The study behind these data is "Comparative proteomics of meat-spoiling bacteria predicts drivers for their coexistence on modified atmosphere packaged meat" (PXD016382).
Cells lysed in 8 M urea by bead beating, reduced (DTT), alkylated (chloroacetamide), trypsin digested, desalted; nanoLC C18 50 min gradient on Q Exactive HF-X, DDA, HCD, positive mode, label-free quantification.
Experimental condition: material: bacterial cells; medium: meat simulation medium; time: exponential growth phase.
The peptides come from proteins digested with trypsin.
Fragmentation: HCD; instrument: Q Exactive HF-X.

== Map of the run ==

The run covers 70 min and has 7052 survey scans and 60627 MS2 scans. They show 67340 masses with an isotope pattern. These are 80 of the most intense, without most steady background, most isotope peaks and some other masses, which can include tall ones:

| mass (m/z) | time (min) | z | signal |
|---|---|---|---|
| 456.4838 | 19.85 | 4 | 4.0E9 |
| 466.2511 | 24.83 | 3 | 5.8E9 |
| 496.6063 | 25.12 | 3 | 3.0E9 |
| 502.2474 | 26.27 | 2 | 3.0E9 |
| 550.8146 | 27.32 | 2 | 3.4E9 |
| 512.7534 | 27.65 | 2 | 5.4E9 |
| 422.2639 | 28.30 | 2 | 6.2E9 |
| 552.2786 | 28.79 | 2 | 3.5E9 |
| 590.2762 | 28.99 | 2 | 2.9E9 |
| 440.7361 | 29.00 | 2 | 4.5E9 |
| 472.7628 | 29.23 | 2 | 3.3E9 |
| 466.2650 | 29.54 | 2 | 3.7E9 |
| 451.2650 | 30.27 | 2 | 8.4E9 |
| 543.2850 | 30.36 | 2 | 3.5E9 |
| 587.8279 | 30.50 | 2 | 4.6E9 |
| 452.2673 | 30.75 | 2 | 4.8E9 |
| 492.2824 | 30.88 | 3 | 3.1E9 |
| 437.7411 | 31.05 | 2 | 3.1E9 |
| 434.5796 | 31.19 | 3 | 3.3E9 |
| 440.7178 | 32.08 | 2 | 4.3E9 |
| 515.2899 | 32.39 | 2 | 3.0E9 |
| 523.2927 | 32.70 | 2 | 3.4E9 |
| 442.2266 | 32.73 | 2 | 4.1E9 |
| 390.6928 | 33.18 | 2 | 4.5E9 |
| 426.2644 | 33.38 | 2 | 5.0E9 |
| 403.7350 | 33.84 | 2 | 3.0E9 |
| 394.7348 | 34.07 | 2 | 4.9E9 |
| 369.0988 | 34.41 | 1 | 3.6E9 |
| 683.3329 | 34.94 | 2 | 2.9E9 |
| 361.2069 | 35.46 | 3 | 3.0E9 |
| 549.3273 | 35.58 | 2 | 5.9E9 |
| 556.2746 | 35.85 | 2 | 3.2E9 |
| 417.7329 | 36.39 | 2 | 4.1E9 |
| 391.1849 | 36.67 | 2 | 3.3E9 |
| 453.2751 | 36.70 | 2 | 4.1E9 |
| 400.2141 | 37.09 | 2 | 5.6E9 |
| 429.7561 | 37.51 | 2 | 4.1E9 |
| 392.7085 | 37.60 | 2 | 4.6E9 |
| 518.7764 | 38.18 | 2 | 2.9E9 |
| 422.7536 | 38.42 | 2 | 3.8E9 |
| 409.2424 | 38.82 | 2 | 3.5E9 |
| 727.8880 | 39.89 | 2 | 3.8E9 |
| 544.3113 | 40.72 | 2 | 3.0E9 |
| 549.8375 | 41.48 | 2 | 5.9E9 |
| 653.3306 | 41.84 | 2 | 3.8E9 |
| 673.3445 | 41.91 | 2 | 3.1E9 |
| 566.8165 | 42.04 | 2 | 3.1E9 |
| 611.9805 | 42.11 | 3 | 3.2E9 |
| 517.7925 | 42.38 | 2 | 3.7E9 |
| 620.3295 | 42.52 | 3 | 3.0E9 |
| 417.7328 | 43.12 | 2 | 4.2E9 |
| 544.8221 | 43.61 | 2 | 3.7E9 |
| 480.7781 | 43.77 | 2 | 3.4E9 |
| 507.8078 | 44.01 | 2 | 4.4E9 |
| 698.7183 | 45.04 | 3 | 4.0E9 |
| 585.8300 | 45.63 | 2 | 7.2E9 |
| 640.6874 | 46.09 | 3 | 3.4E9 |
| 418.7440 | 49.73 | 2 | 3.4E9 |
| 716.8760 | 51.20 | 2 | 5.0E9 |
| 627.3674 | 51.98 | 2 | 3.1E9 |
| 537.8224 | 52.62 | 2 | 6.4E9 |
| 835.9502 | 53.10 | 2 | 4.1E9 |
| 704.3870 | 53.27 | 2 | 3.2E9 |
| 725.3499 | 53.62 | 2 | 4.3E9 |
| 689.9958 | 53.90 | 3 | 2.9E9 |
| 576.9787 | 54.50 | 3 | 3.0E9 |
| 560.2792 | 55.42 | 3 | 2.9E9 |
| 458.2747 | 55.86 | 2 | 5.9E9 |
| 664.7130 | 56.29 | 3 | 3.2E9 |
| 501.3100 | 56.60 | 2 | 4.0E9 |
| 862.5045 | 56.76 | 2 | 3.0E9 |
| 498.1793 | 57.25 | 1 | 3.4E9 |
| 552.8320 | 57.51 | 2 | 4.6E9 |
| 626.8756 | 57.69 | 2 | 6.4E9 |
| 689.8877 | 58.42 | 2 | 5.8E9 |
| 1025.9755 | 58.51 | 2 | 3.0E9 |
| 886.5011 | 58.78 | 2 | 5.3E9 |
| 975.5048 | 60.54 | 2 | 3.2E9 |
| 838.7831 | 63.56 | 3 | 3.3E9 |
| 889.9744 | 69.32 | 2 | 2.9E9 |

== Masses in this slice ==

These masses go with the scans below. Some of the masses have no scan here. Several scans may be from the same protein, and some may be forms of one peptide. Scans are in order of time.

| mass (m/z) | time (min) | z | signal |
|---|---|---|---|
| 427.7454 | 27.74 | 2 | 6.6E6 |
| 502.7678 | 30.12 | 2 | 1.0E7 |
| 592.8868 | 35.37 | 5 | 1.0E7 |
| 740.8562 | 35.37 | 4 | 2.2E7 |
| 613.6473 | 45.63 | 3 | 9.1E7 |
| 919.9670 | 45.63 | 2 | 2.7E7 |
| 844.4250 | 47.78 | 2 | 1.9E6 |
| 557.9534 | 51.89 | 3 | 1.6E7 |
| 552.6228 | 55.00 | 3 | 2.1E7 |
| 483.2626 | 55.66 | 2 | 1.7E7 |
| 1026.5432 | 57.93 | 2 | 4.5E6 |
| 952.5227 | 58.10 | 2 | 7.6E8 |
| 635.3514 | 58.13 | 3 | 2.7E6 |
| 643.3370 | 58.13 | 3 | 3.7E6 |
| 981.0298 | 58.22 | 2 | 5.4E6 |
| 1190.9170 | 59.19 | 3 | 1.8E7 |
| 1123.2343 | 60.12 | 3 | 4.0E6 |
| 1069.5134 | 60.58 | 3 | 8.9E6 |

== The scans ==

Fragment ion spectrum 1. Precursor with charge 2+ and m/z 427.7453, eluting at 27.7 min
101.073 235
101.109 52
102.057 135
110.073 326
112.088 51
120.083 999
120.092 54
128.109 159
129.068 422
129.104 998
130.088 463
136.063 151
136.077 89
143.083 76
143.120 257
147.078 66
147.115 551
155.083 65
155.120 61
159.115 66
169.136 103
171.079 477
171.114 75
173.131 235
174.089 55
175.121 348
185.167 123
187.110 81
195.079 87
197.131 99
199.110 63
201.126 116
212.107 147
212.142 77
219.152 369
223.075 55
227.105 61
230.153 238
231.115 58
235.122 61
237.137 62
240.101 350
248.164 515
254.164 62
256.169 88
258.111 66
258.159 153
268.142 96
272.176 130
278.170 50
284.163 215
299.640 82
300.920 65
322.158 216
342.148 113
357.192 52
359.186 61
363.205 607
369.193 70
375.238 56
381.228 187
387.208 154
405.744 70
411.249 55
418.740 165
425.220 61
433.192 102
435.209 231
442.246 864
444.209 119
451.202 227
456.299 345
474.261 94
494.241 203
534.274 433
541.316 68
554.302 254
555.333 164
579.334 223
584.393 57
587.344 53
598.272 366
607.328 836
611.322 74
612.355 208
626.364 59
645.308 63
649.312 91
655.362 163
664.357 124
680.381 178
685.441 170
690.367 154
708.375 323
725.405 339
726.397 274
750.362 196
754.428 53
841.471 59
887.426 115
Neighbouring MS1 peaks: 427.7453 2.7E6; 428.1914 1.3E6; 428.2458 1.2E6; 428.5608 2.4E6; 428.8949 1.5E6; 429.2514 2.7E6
Leading candidate: [Gln->pyro-Glu]-QLRPETK
Match confidence: probable
Source protein: Ribulose-phosphate 3-epimerase (rpe, A0AB35FYR0)
Labelled peaks:
immonium Q: 101.073
immonium K: 101.109
immonium E: 102.057
immonium R-NH3: 112.088
y1-H2O+: 129.104
y1-NH3+: 130.088
y1+: 147.115
a2+: 197.131
y2-H2O+: 230.153
y2+: 248.164
b3+: 381.228
p-H2O++: 418.740
y4+: 474.261
a5+: 579.334
b5+: 607.328
y5-H2O+: 612.355
a6+: 680.381
b6-H2O+: 690.367
b6+: 708.375

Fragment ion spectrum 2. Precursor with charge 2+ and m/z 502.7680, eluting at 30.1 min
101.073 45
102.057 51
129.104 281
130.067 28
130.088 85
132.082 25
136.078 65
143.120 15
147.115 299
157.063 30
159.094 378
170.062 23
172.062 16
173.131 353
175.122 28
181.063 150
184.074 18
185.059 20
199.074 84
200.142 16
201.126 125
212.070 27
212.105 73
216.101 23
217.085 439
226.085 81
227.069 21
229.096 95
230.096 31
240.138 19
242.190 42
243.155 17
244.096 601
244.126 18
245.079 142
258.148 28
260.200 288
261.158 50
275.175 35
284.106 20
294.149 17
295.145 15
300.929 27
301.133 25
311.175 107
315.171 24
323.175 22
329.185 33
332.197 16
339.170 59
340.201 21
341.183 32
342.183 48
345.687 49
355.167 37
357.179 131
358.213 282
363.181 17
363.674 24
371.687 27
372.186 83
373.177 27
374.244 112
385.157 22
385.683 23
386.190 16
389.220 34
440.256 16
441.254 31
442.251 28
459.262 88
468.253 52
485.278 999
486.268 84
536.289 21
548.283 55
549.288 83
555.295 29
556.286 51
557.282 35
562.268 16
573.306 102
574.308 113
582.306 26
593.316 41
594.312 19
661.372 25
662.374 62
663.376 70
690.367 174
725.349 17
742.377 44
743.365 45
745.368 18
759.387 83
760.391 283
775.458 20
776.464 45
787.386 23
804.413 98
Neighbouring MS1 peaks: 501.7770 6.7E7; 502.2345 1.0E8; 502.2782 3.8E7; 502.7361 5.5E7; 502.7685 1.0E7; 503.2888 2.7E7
Leading candidate: TVNPGFGGQK
Match confidence: confident
Source protein: Ribulose-phosphate 3-epimerase (rpe, A0AB35FYR0)
Labelled peaks:
immonium Q: 101.073
y1-H2O+: 129.104
y1-NH3+: 130.088
y1+: 147.115
a2+: 173.131
b2+: 201.126
y2-NH3+: 258.148
y2+: 275.175
b3+: 315.171
y3+: 332.197
y7++: 345.687
y4+: 389.220
y5+: 536.289
y6+: 593.316
y7+: 690.367
y8-NH3+: 787.386
y8+: 804.413

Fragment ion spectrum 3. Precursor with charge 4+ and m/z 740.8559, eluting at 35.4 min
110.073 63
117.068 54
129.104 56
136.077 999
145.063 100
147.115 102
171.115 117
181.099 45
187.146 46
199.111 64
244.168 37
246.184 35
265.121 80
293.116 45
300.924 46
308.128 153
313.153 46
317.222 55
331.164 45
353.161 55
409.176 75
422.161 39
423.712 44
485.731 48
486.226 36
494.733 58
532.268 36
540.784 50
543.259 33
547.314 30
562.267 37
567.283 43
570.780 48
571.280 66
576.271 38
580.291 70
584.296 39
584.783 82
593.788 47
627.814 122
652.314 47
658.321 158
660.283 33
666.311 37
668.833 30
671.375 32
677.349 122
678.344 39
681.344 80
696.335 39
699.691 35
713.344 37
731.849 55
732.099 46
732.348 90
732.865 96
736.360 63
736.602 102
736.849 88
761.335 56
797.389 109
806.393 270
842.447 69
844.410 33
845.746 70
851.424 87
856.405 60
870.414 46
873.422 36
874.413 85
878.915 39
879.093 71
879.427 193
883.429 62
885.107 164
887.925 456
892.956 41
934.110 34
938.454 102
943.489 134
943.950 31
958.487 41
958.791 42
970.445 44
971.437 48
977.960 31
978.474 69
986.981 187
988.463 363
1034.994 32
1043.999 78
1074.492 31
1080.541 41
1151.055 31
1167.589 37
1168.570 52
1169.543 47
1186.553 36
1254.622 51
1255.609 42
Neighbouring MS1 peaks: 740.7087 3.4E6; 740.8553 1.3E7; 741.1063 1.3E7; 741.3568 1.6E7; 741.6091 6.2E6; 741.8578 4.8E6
Leading candidate: SGYTGGHTINPTYEEVSSHTTGHTEAVK
Match confidence: confident
Source protein: Peptide methionine sulfoxide reductase MsrA (msrA, A0ABP2B4Z8)
Labelled peaks:
immonium H: 110.073
a2+: 117.068
y1-H2O+: 129.104
immonium Y: 136.077
b2+: 145.063
y1+: 147.115
int AV: 171.115
int PT-H2O: 181.099
int PT: 199.111
y2+: 246.184
int YT: 265.121
int YE: 293.116
b3+: 308.128
int NPT: 313.153
y3+: 317.222
int TGGH: 353.161
b4+: 409.176
int YEE: 422.161
b10-H2O++: 485.731
b10++: 494.733
y10-NH3++: 532.268
y10++: 540.784
b11++: 543.259
y5+: 547.314
y11++: 584.296
b12-H2O++: 584.783
b12++: 593.788
y12++: 627.814
y18+++: 658.321
b7+: 660.283
b13-H2O++: 666.311
y13-NH3++: 668.833
y13++: 677.349
y19+++: 696.335
y14-H2O++: 732.865
p-H2O++++: 736.360
p-NH3++++: 736.602
p-NH3++++ M+1: 736.849
b8+: 761.335
y15-H2O++: 797.389
y15++: 806.393
y8+: 842.447
b9-H2O+: 856.405
b9+: 874.413
y16-H2O++: 878.915
y16++: 887.925
y17++: 938.454
y9+: 943.489
b10-H2O+: 970.445
b10-NH3+: 971.437
y18++: 986.981
b10+: 988.463
y19-H2O++: 1034.994
y19++: 1043.999
y11+: 1167.589
b12-NH3+: 1169.543
b12+: 1186.553
y12+: 1254.622

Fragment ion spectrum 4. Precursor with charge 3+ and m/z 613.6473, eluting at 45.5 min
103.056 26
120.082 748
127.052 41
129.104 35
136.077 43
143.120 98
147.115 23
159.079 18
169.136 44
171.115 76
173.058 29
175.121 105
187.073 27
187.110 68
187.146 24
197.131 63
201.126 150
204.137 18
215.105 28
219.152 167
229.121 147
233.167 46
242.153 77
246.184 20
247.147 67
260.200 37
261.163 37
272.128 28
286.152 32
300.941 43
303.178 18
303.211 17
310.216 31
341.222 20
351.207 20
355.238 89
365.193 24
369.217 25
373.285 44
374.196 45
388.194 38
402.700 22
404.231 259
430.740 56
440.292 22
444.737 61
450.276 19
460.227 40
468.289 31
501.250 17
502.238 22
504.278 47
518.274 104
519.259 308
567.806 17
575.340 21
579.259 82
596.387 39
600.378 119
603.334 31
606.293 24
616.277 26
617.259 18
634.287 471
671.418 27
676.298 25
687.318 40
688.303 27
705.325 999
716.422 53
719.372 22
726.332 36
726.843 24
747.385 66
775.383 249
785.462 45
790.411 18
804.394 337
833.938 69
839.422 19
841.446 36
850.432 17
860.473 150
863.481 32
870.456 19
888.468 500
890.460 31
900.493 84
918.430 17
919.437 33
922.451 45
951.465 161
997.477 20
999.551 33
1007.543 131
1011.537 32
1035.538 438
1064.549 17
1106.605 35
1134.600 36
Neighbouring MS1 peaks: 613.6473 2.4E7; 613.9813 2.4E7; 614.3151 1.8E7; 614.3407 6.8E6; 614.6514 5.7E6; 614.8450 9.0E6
Leading candidate: GDSYRPVIFVADDTQR
Match confidence: confident
Source protein: Peptide methionine sulfoxide reductase MsrA (msrA, A0ABP2B4Z8)
Labelled peaks:
immonium F: 120.082
immonium Y: 136.077
int VA-CO: 143.120
int AD-CO: 159.079
int PV-CO: 169.136
int VA: 171.115
b2+: 173.058
y1+: 175.121
int AD: 187.073
int PV: 197.131
int FV-CO: 219.152
int IF-CO: 233.167
int FV: 247.147
int IF: 261.163
y2-NH3+: 286.152
y2+: 303.178
int PVI: 310.216
b7++: 388.194
y7++: 402.700
y3+: 404.231
b8++: 444.737
y4-H2O+: 501.250
b9++: 518.274
y4+: 519.259
b10++: 567.806
b5+: 579.259
y5-H2O+: 616.277
y5-NH3+: 617.259
y5+: 634.287
y6-H2O+: 687.318
y6-NH3+: 688.303
y6+: 705.325
a7+: 747.385
b7+: 775.383
y7+: 804.394
y14++: 833.938
a8+: 860.473
b8-H2O+: 870.456
b8+: 888.468
y8+: 951.465
a9+: 1007.543
b9+: 1035.538
y9+: 1064.549
a10+: 1106.605
b10+: 1134.600

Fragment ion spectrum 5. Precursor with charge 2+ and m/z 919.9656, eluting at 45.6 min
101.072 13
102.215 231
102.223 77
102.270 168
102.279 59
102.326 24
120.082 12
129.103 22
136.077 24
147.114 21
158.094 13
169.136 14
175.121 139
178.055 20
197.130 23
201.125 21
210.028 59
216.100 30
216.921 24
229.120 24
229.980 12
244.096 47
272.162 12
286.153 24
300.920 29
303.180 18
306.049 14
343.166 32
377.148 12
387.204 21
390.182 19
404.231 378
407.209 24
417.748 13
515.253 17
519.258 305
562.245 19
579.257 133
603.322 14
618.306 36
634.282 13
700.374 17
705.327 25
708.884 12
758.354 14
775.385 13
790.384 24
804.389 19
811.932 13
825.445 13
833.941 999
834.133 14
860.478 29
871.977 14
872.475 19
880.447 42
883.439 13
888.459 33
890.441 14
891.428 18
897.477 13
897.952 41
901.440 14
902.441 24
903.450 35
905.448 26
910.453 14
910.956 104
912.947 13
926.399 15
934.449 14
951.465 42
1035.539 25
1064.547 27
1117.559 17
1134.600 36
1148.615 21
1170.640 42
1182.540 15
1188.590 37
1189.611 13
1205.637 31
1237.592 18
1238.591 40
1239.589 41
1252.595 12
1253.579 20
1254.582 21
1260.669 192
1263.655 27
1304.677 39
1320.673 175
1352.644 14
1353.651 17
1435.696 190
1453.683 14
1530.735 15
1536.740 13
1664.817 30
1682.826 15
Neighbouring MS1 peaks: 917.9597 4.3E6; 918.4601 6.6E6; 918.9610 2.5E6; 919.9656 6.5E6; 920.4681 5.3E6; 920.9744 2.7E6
Same neutral mass as scan 4, at another charge and at about the same time. Recurring here: that scan's y3+, y4+, y5+, y6+, y7+, y8+, y9+ and y14++.
Leading candidate: GDSYRPVIFVADDTQR
Match confidence: confident
Source protein: Peptide methionine sulfoxide reductase MsrA (msrA, A0ABP2B4Z8)
Labelled peaks:
immonium Q: 101.072
immonium F: 120.082
immonium Y: 136.077
y1-NH3+: 158.094
int PV-CO: 169.136
y1+: 175.121
int PV: 197.130
y2-NH3+: 286.153
y2+: 303.180
y3-NH3+: 387.204
y3+: 404.231
int SYR: 407.209
y4+: 519.258
b5+: 579.257
b11++: 603.322
y5+: 634.282
y12-NH3++: 700.374
y6+: 705.327
y12++: 708.884
b7-NH3+: 758.354
b7+: 775.385
y7+: 804.389
y14++: 833.941
b8+: 888.459
p-H2O++: 910.956
y8-NH3+: 934.449
y8+: 951.465
b9+: 1035.539
y9+: 1064.547
b10-NH3+: 1117.559
b10+: 1134.600
b11-NH3+: 1188.590
b11+: 1205.637
y11+: 1260.669
b12+: 1320.673
b13+: 1435.696
b14+: 1536.740
b15+: 1664.817

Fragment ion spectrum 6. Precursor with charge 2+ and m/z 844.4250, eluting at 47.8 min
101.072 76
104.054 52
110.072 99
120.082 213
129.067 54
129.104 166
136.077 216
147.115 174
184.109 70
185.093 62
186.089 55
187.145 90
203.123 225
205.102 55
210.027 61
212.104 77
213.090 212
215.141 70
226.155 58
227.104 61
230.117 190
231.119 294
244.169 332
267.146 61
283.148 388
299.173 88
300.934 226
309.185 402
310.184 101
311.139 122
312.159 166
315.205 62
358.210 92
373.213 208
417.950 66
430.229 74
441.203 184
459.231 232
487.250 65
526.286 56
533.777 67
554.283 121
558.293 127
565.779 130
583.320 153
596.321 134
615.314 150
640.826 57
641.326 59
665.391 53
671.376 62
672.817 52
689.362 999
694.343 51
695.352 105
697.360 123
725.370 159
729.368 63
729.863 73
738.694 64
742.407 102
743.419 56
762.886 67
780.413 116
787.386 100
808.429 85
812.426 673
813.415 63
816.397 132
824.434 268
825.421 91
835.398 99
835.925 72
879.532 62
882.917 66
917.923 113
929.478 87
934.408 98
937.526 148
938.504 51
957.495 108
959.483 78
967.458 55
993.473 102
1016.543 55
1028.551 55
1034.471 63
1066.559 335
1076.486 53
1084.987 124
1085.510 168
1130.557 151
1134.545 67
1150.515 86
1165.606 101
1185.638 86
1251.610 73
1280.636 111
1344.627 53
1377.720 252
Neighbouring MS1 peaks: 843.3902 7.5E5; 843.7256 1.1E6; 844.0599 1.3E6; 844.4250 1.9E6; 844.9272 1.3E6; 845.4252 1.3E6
Leading candidate: no confident match

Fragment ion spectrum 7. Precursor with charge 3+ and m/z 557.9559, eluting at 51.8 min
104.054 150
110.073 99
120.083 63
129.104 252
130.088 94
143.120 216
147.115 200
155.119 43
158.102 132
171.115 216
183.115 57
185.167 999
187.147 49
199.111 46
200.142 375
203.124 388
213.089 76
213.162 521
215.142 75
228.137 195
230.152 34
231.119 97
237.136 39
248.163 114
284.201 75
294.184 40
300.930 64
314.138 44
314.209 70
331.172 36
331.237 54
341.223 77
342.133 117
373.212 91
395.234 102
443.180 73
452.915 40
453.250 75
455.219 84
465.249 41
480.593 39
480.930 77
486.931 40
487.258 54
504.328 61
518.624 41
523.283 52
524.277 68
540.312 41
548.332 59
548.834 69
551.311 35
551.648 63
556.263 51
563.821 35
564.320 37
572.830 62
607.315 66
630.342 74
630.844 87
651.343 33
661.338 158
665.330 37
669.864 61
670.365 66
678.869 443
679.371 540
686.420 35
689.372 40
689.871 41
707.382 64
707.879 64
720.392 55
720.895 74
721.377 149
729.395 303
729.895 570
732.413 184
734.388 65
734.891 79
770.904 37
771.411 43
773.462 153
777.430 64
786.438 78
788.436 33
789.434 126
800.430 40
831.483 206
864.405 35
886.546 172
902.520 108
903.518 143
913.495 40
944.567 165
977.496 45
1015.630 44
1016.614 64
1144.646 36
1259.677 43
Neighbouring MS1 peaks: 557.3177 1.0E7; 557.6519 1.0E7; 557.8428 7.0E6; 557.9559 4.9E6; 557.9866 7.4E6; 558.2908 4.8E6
Leading candidate: MVLDVHLM[Oxidation]VMNPEK
Match confidence: possible
Next best: MVLDVHLMVM[Oxidation]NPEK, unlikely
The site of the modification is ambiguous.
Source protein: Ribulose-phosphate 3-epimerase (rpe, A0AB35FYR0)
Labelled peaks under the best match:
immonium M: 104.054
immonium H: 110.073
y1-H2O+: 129.104
y1-NH3+: 130.088
y1+: 147.115
a2+: 203.124
b2+: 231.119
y3+: 373.212
y4+: 487.258
y10++: 607.315
y12-CH4SO++: 689.372
y12-CH4SO++ M+1: 689.871
y12++: 721.377
y13++: 770.904
y13++ M+1: 771.411
y7+: 864.405
y8-CH4SO+: 913.495
y8+: 977.496
Likely also present: VLTPDEILKHEFTK/3 at m/z 557.32, with b2+ 213.162, y2+ 248.163, b3+ 314.209, y3+ 395.234, y4+ 524.277, y5+ 661.338, y6+ 789.434, y7+ 902.520, y9+ 1144.646, y10+ 1259.677

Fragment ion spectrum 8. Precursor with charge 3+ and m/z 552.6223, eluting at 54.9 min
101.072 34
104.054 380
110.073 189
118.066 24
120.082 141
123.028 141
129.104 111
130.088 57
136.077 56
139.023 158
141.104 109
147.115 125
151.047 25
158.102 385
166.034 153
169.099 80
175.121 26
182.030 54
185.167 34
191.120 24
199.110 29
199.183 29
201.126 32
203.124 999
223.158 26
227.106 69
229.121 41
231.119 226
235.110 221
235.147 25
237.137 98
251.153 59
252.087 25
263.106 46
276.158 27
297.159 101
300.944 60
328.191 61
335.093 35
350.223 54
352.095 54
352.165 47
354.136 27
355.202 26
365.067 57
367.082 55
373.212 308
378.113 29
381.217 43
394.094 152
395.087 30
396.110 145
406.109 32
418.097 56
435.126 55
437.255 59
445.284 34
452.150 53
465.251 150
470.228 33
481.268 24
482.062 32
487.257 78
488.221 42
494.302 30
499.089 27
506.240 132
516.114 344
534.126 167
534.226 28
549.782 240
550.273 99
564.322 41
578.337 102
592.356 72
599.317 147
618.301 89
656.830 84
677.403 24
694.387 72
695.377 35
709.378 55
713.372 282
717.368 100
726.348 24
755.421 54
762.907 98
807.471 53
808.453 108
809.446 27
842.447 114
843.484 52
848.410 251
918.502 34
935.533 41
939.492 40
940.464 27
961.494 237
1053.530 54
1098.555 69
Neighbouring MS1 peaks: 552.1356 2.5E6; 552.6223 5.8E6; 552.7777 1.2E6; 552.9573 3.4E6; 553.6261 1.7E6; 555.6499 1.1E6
Leading candidate: MVLDVHLMVMNPEK
Match confidence: confident
Source protein: Ribulose-phosphate 3-epimerase (rpe, A0AB35FYR0)
Labelled peaks:
immonium M: 104.054
immonium H: 110.073
y1-H2O+: 129.104
y1-NH3+: 130.088
y1+: 147.115
int PE-CO: 199.110
int LD-CO: 201.126
a2+: 203.124
int HL-CO: 223.158
int PE: 227.106
int LD: 229.121
b2+: 231.119
int VH: 237.137
int HL: 251.153
y2+: 276.158
int VLD: 328.191
int VHL: 350.223
int DVH: 352.165
y3-H2O+: 355.202
y3+: 373.212
int LDVH: 465.251
y4-NH3+: 470.228
int VHLM: 481.268
y4+: 487.257
y9++: 549.782
y10++: 599.317
y5+: 618.301
y11++: 656.830
y12++: 713.372
y6+: 717.368
y13++: 762.907
b7+: 808.453
y7+: 848.410
b8+: 939.492
y8+: 961.494
y9+: 1098.555
Likely also present: DFSYFGALGK/2 at m/z 552.78, with b2+ 263.106, y5+ 445.284, y6+ 592.356, y7+ 755.421, y8+ 842.447

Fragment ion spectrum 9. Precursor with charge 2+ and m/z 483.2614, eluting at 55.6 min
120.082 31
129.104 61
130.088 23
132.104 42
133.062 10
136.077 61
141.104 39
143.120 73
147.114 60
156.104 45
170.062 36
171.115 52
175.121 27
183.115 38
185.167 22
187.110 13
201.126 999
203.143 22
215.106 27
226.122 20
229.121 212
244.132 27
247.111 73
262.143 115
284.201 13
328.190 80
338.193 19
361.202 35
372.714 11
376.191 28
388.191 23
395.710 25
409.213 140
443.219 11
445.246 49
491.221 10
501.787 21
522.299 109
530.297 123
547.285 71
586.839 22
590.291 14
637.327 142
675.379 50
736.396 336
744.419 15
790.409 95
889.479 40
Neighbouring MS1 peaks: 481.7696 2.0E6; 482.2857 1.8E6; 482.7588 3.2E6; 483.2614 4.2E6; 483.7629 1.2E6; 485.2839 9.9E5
Leading candidate: none found

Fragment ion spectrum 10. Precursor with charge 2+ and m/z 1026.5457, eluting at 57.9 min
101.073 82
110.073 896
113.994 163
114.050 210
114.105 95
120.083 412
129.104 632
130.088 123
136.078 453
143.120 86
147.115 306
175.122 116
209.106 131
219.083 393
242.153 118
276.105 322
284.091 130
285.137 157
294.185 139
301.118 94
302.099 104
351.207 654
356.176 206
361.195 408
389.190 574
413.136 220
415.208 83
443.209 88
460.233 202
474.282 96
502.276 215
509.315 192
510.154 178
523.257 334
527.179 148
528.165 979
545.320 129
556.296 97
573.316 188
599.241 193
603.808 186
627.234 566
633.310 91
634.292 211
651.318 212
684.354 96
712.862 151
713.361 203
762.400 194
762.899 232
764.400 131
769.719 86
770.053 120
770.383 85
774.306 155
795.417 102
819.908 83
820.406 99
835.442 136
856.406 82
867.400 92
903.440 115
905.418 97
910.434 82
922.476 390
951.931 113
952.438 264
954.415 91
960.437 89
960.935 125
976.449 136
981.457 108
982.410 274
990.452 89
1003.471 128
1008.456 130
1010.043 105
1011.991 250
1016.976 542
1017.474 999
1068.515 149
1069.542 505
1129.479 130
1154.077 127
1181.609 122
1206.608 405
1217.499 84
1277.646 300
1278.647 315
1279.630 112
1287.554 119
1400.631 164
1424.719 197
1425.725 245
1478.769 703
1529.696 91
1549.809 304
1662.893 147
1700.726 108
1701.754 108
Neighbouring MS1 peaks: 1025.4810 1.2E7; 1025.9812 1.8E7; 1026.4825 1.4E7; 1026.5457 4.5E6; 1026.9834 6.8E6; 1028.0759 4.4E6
Leading candidate: M[Oxidation]AGIIAPSILSADYTNLER at M+1
Match confidence: confident
Source protein: Ribulose-phosphate 3-epimerase (rpe, A0AB35FYR0)
Labelled peaks:
immonium Y: 136.078
y1+: 175.122
b2+: 219.083
b3+: 276.105
a4+: 361.195
b4+: 389.190
a5+: 474.282
b5+: 502.276
b6-CH4SO+: 509.315
a6+: 545.320
b6+: 573.316
y6+: 795.417
y7+: 910.434
y9+: 1068.515
y11-NH3+: 1277.646
y11-NH3+ M+1: 1278.647
y13+: 1478.769
y14+: 1549.809
y15+: 1662.893

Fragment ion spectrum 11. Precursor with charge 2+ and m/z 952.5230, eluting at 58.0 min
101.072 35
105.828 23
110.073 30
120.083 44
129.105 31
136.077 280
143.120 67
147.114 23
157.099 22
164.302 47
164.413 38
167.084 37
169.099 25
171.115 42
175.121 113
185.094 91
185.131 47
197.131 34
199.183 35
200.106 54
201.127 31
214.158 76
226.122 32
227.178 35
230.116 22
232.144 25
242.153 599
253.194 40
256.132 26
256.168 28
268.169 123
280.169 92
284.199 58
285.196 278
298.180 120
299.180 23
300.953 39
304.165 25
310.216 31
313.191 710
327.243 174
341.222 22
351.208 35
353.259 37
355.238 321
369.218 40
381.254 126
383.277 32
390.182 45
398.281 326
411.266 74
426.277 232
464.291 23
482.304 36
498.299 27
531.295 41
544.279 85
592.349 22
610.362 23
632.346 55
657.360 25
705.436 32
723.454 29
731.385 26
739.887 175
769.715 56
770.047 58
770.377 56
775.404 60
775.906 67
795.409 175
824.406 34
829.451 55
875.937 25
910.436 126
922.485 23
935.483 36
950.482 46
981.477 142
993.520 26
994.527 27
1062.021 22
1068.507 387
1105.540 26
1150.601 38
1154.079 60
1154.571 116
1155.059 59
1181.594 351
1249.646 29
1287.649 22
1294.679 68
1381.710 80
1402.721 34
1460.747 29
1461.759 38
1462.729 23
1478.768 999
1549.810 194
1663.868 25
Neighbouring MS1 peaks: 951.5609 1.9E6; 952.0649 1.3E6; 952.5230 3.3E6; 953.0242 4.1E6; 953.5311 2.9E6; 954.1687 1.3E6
Leading candidate: AGIIAPSILSADYTNLER
Match confidence: confident
Source protein: Ribulose-phosphate 3-epimerase (rpe, A0AB35FYR0)
Labelled peaks:
a2+: 101.072
immonium Y: 136.077
int GI-CO: 143.120
int PS-CO: 157.099
int PS-H2O: 167.084
int AP: 169.099
int GI: 171.115
y1+: 175.121
int PS: 185.094
int IA: 185.131
int II-CO: 199.183
int SI: 201.127
a3+: 214.158
int II: 227.178
b3+: 242.153
int APS: 256.132
int PSI-H2O: 280.169
int GII: 284.199
int PSI: 298.180
y2+: 304.165
a4+: 327.243
b4+: 355.238
int IAPS: 369.218
a5+: 398.281
int PSIL: 411.266
b5+: 426.277
int PSILS: 498.299
y4+: 531.295
b7-H2O+: 592.349
b7+: 610.362
y5+: 632.346
b8-H2O+: 705.436
b8+: 723.454
y13++: 739.887
y14++: 775.404
y14++ M+1: 775.906
y6+: 795.409
y7+: 910.436
y8+: 981.477
y9+: 1068.507
y10+: 1181.594
y11+: 1294.679
y12+: 1381.710
y13-H2O+: 1460.747
y13-H2O+ M+1: 1461.759
y13+: 1478.768
y14+: 1549.810

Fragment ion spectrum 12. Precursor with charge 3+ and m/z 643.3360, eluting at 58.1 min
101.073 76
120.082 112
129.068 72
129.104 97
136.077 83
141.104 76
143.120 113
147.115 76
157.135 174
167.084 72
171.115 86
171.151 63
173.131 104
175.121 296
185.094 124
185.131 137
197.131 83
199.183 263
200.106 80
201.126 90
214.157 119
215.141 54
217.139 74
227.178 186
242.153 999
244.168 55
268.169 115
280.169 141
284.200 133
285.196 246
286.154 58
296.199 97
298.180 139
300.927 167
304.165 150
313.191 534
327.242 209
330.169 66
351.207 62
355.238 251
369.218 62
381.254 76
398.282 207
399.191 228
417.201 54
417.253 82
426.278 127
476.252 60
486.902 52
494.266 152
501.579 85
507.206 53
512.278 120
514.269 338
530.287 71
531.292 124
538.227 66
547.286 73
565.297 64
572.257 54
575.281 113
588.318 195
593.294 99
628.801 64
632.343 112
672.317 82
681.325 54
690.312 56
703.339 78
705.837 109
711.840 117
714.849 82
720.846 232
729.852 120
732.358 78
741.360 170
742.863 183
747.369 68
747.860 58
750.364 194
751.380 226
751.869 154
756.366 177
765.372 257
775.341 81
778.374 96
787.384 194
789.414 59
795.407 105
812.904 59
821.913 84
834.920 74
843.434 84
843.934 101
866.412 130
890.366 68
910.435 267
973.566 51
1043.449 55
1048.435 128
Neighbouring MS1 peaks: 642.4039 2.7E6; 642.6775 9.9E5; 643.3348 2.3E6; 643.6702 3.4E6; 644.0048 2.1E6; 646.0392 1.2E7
Relative to scan 11, this peptide measures about 23.95 Da heavier. Recurring here: scan 11's b3+, b4+, b5+, y1+, y2+, y4+, y5+ and y6+. Moved by the same mass, divided by the ion's charge: scan 11's y13++ to 751.869, y14++ to 787.384.
Leading candidate: AGIIAPSILSADYTNLER with an aluminium ion in place of three protons (+23.958 Da) (unlocalised)
Match confidence: probable
Source protein: Ribulose-phosphate 3-epimerase (rpe, A0AB35FYR0)
Labelled peaks:
a2+: 101.073
b2+: 129.068
immonium Y: 136.077
y1+: 175.121
a3+: 214.157
b3+: 242.153
int PSI-H2O: 280.169
int GII: 284.200
y2-H2O+: 286.154
int PSI: 298.180
y2+: 304.165
a4+: 327.242
b4+: 355.238
int IAPS: 369.218
a5+: 398.282
y3+: 417.253
b5+: 426.278
y4-NH3+: 514.269
y4+: 531.292
y9-NH3++: 538.227
y5+: 632.343
y12++: 703.339
y13-H2O++: 742.863
y13++: 751.869
y6-NH3+: 778.374
y14++: 787.384
y6+: 795.407
y15-H2O++: 834.920
y15++: 843.934

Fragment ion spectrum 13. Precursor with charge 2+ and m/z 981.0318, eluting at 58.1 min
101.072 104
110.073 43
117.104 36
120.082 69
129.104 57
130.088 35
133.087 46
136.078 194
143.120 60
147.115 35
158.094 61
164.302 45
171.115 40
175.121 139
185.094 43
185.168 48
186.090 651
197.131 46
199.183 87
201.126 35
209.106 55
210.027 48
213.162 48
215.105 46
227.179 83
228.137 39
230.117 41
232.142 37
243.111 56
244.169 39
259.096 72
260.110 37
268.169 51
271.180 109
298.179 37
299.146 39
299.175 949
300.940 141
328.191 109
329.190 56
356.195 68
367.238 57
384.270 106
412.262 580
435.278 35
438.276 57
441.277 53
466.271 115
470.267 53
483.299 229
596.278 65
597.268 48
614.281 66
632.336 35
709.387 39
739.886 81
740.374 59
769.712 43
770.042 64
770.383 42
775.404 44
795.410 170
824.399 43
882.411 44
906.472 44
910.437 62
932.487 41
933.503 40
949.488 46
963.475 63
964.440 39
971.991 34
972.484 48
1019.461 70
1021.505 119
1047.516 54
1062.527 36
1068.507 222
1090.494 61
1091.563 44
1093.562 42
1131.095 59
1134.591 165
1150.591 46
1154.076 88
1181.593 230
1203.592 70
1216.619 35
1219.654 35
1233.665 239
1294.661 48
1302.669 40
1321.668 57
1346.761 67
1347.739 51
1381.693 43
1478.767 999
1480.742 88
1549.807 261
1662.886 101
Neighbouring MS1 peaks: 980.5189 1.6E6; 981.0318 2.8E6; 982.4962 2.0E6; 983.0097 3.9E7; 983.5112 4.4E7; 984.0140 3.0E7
Against scan 11, the neutral mass is about 57.02 Da heavier. Shared peaks include that scan's y6+, y7+, y9+, y10+, y13+, y13++, y14+ and y14++. Moved by the same mass: scan 11's b3+ to 299.175, b4+ to 412.262, b5+ to 483.299.
Leading candidate: [Carbamidomethyl]-AGIIAPSILSADYTNLER
Match confidence: likely
Source protein: Ribulose-phosphate 3-epimerase (rpe, A0AB35FYR0), if the peptide is right
Labelled peaks:
a1+: 101.072
immonium Y: 136.078
int GI-CO: 143.120
a2+: 158.094
int GI: 171.115
y1+: 175.121
int PS: 185.094
b2+: 186.090
int II-CO: 199.183
int SI: 201.126
int II: 227.179
int NL: 228.137
a3+: 271.180
int PSI: 298.179
b3+: 299.175
b4+: 412.262
b5+: 483.299
y13++: 739.886
y14++: 775.404
y6+: 795.410
y7+: 910.437
y8-NH3+: 964.440
y9+: 1068.507
y10+: 1181.593
y13+: 1478.767
y14+: 1549.807
y15+: 1662.886

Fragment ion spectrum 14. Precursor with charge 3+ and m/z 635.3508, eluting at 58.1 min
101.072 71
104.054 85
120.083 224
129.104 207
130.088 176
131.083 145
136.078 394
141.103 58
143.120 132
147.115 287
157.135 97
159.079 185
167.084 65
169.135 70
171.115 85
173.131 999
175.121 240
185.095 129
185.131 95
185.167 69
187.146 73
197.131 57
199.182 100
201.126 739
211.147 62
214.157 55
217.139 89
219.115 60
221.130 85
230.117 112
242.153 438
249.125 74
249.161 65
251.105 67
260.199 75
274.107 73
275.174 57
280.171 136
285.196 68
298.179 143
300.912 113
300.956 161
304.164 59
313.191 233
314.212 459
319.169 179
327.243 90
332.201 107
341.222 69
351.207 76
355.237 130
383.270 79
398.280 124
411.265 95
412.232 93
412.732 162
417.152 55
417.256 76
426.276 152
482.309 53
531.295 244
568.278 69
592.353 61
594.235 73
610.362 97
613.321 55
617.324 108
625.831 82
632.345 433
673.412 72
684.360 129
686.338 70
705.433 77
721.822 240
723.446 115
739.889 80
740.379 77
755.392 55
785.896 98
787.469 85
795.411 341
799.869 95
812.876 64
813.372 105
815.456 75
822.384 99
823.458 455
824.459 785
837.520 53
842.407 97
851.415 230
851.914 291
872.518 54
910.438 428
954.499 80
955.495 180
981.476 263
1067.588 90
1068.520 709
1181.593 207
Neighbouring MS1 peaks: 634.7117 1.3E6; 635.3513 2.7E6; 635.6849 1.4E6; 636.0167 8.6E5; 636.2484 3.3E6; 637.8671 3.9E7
Same neutral mass as scan 11, at another charge and at about the same time. Shared peaks include that scan's y4+, y5+, y6+, y7+, y8+, y9+, y10+ and y13++.
Leading candidate: AGIIAPSILSADYTNLER
Match confidence: confident
Source protein: Ribulose-phosphate 3-epimerase (rpe, A0AB35FYR0)
Labelled peaks:
a2+: 101.072
immonium Y: 136.078
y1+: 175.121
a3+: 214.157
b3+: 242.153
int SAD: 274.107
int PSI-H2O: 280.171
int PSI: 298.179
y2+: 304.164
int SIL: 314.212
a4+: 327.243
b4+: 355.237
a5+: 398.280
int PSIL: 411.265
b5+: 426.276
y4+: 531.295
b7-H2O+: 592.353
b7+: 610.362
y5+: 632.345
b8-H2O+: 705.433
b8+: 723.446
y13++: 739.889
y6+: 795.411
y7+: 910.438
y8+: 981.476
y9+: 1068.520
y10+: 1181.593

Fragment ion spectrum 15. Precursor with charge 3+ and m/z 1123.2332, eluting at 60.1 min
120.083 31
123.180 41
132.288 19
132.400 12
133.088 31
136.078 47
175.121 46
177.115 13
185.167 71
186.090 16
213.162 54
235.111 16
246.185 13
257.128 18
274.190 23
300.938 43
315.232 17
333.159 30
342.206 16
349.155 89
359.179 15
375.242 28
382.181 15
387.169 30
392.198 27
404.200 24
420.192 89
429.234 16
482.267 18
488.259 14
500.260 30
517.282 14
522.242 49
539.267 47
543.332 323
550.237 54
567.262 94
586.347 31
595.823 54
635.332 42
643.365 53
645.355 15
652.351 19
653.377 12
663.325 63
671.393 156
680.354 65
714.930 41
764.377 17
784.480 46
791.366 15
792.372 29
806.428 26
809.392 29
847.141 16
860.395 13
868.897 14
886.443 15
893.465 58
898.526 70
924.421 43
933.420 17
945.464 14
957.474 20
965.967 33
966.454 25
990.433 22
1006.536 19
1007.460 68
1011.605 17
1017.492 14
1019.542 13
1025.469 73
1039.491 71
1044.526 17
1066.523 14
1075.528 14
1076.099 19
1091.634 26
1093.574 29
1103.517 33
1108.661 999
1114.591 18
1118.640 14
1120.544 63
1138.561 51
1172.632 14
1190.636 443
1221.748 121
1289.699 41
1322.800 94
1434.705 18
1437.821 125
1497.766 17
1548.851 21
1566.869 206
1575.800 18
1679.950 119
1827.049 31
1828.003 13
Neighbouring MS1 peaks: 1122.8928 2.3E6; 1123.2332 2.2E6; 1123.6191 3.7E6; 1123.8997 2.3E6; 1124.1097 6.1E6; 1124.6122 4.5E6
Leading candidate: LVESAGAEYLHIDVM[Oxidation]DGNFVPSISYGPGWVK at M+1
Match confidence: probable
Source protein: Ribulose-phosphate 3-epimerase (rpe, A0AB35FYR0)
Labelled peaks:
immonium F: 120.083
immonium Y: 136.078
a2+: 185.167
b2+: 213.162
y2+: 246.185
b3+: 342.206
b4+: 429.234
b5-H2O+: 482.267
y5+: 586.347
y11++: 595.823
y6+: 643.365
y12++: 645.355
y7+: 806.428
y8+: 893.465
b18++: 965.967
y9+: 1006.536
b19++: 1039.491
y10+: 1093.574
y11-H2O+: 1172.632
y11+: 1190.636
y12+: 1289.699
b14+: 1497.766

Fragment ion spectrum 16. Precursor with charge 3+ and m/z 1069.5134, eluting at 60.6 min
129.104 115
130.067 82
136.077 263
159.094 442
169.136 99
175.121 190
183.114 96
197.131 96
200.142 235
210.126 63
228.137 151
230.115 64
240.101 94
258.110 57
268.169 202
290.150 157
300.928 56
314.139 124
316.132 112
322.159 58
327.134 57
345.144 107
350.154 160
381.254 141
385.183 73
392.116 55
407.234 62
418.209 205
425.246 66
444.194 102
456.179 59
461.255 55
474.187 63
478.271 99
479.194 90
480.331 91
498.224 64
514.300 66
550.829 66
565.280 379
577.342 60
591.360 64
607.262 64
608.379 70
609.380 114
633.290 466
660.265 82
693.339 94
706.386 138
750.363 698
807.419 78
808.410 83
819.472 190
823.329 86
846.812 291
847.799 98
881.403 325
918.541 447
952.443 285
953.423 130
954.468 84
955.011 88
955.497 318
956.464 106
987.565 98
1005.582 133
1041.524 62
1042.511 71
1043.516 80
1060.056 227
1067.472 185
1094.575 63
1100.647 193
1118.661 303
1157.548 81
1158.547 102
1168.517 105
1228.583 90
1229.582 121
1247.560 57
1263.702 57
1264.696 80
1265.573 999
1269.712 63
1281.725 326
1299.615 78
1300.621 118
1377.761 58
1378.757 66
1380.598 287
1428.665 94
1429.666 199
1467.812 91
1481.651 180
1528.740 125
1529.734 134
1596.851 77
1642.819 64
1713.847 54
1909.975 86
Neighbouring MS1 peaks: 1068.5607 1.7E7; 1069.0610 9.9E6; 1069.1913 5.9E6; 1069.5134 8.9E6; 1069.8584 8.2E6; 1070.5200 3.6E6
Leading candidate: KLTYAELVSIYWEQTDPTDAMGQFQDR at M+1
Match confidence: possible
Next best: KLTYAELVSIYWEQ[Deamidated]TDPTDAMGQFQDR, possible
The 1 Da shift has two readings: isotope or deamidation.
Source protein: Peptide methionine sulfoxide reductase MsrA (msrA, A0ABP2B4Z8)
Labelled peaks under the best match:
immonium Y: 136.077
immonium W: 159.094
y1+: 175.121
int QT: 230.115
int EQ-H2O: 240.101
int EQ: 258.110
y2+: 290.150
int TDP: 314.139
int WE: 316.132
int YW-CO: 322.159
int QTD-H2O: 327.134
int QTD: 345.144
int YW: 350.154
y3+: 418.209
int WEQ: 444.194
int EQTD: 474.187
b10-H2O++: 550.829
y4+: 565.280
b5+: 577.342
int YWEQ: 607.262
y11++: 633.290
y5+: 693.339
b6+: 706.386
y6+: 750.363
b7+: 819.472
y7+: 881.403
b8+: 918.541
y8+: 952.443
b9-H2O+: 987.565
b9+: 1005.582
y9+: 1067.472
b10-H2O+: 1100.647
b10+: 1118.661
y10+: 1168.517
y11-H2O+: 1247.560
b11-NH3+: 1264.696
y11+: 1265.573
b11+: 1281.725
y12+: 1380.598
b12+: 1467.812
y13+: 1481.651
b13+: 1596.851

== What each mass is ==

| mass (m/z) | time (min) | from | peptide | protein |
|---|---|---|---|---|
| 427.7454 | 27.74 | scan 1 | [Gln->pyro-Glu]-QLRPETK | rpe |
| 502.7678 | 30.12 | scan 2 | TVNPGFGGQK | rpe |
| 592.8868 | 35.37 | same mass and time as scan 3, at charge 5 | SGYTGGHTINPTYEEVSSHTTGHTEAVK | msrA |
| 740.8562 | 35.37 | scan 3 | SGYTGGHTINPTYEEVSSHTTGHTEAVK | msrA |
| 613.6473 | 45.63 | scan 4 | GDSYRPVIFVADDTQR | msrA |
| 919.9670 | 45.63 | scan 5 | GDSYRPVIFVADDTQR | msrA |
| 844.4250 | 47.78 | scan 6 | no label | - |
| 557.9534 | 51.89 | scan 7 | MVLDVHLM[Oxidation]VMNPEK (site uncertain) | rpe |
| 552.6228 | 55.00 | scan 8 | MVLDVHLMVMNPEK | rpe |
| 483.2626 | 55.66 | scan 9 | no label | - |
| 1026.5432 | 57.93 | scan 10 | M[Oxidation]AGIIAPSILSADYTNLER at M+1 | rpe |
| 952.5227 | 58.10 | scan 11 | AGIIAPSILSADYTNLER | rpe |
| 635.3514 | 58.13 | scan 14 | AGIIAPSILSADYTNLER | rpe |
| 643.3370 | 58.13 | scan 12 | AGIIAPSILSADYTNLER with an aluminium ion in place of three protons (+23.958 Da); the site is not settled | rpe |
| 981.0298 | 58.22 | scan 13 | [Carbamidomethyl]-AGIIAPSILSADYTNLER (uncertain) | rpe, if the peptide is right |
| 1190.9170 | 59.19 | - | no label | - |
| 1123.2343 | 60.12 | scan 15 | LVESAGAEYLHIDVM[Oxidation]DGNFVPSISYGPGWVK at M+1 | rpe |
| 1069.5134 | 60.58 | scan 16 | KLTYAELVSIYWEQTDPTDAMGQFQDR at M+1 (uncertain) | msrA |

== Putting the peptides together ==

- Scans 1, 2, 7, 8, 10, 11, 12, 14 and 15: 6 peptides of Ribulose-phosphate 3-epimerase (rpe, A0AB35FYR0). These scans cover residues 1-19, 23-74 and 138-147 of its 218 residues. Scan 13 may belong here too.
- Scans 3, 4, 5 and 16: 3 peptides of Peptide methionine sulfoxide reductase MsrA (msrA, A0ABP2B4Z8). These scans cover residues 33-60 and 67-109 of its 175 residues.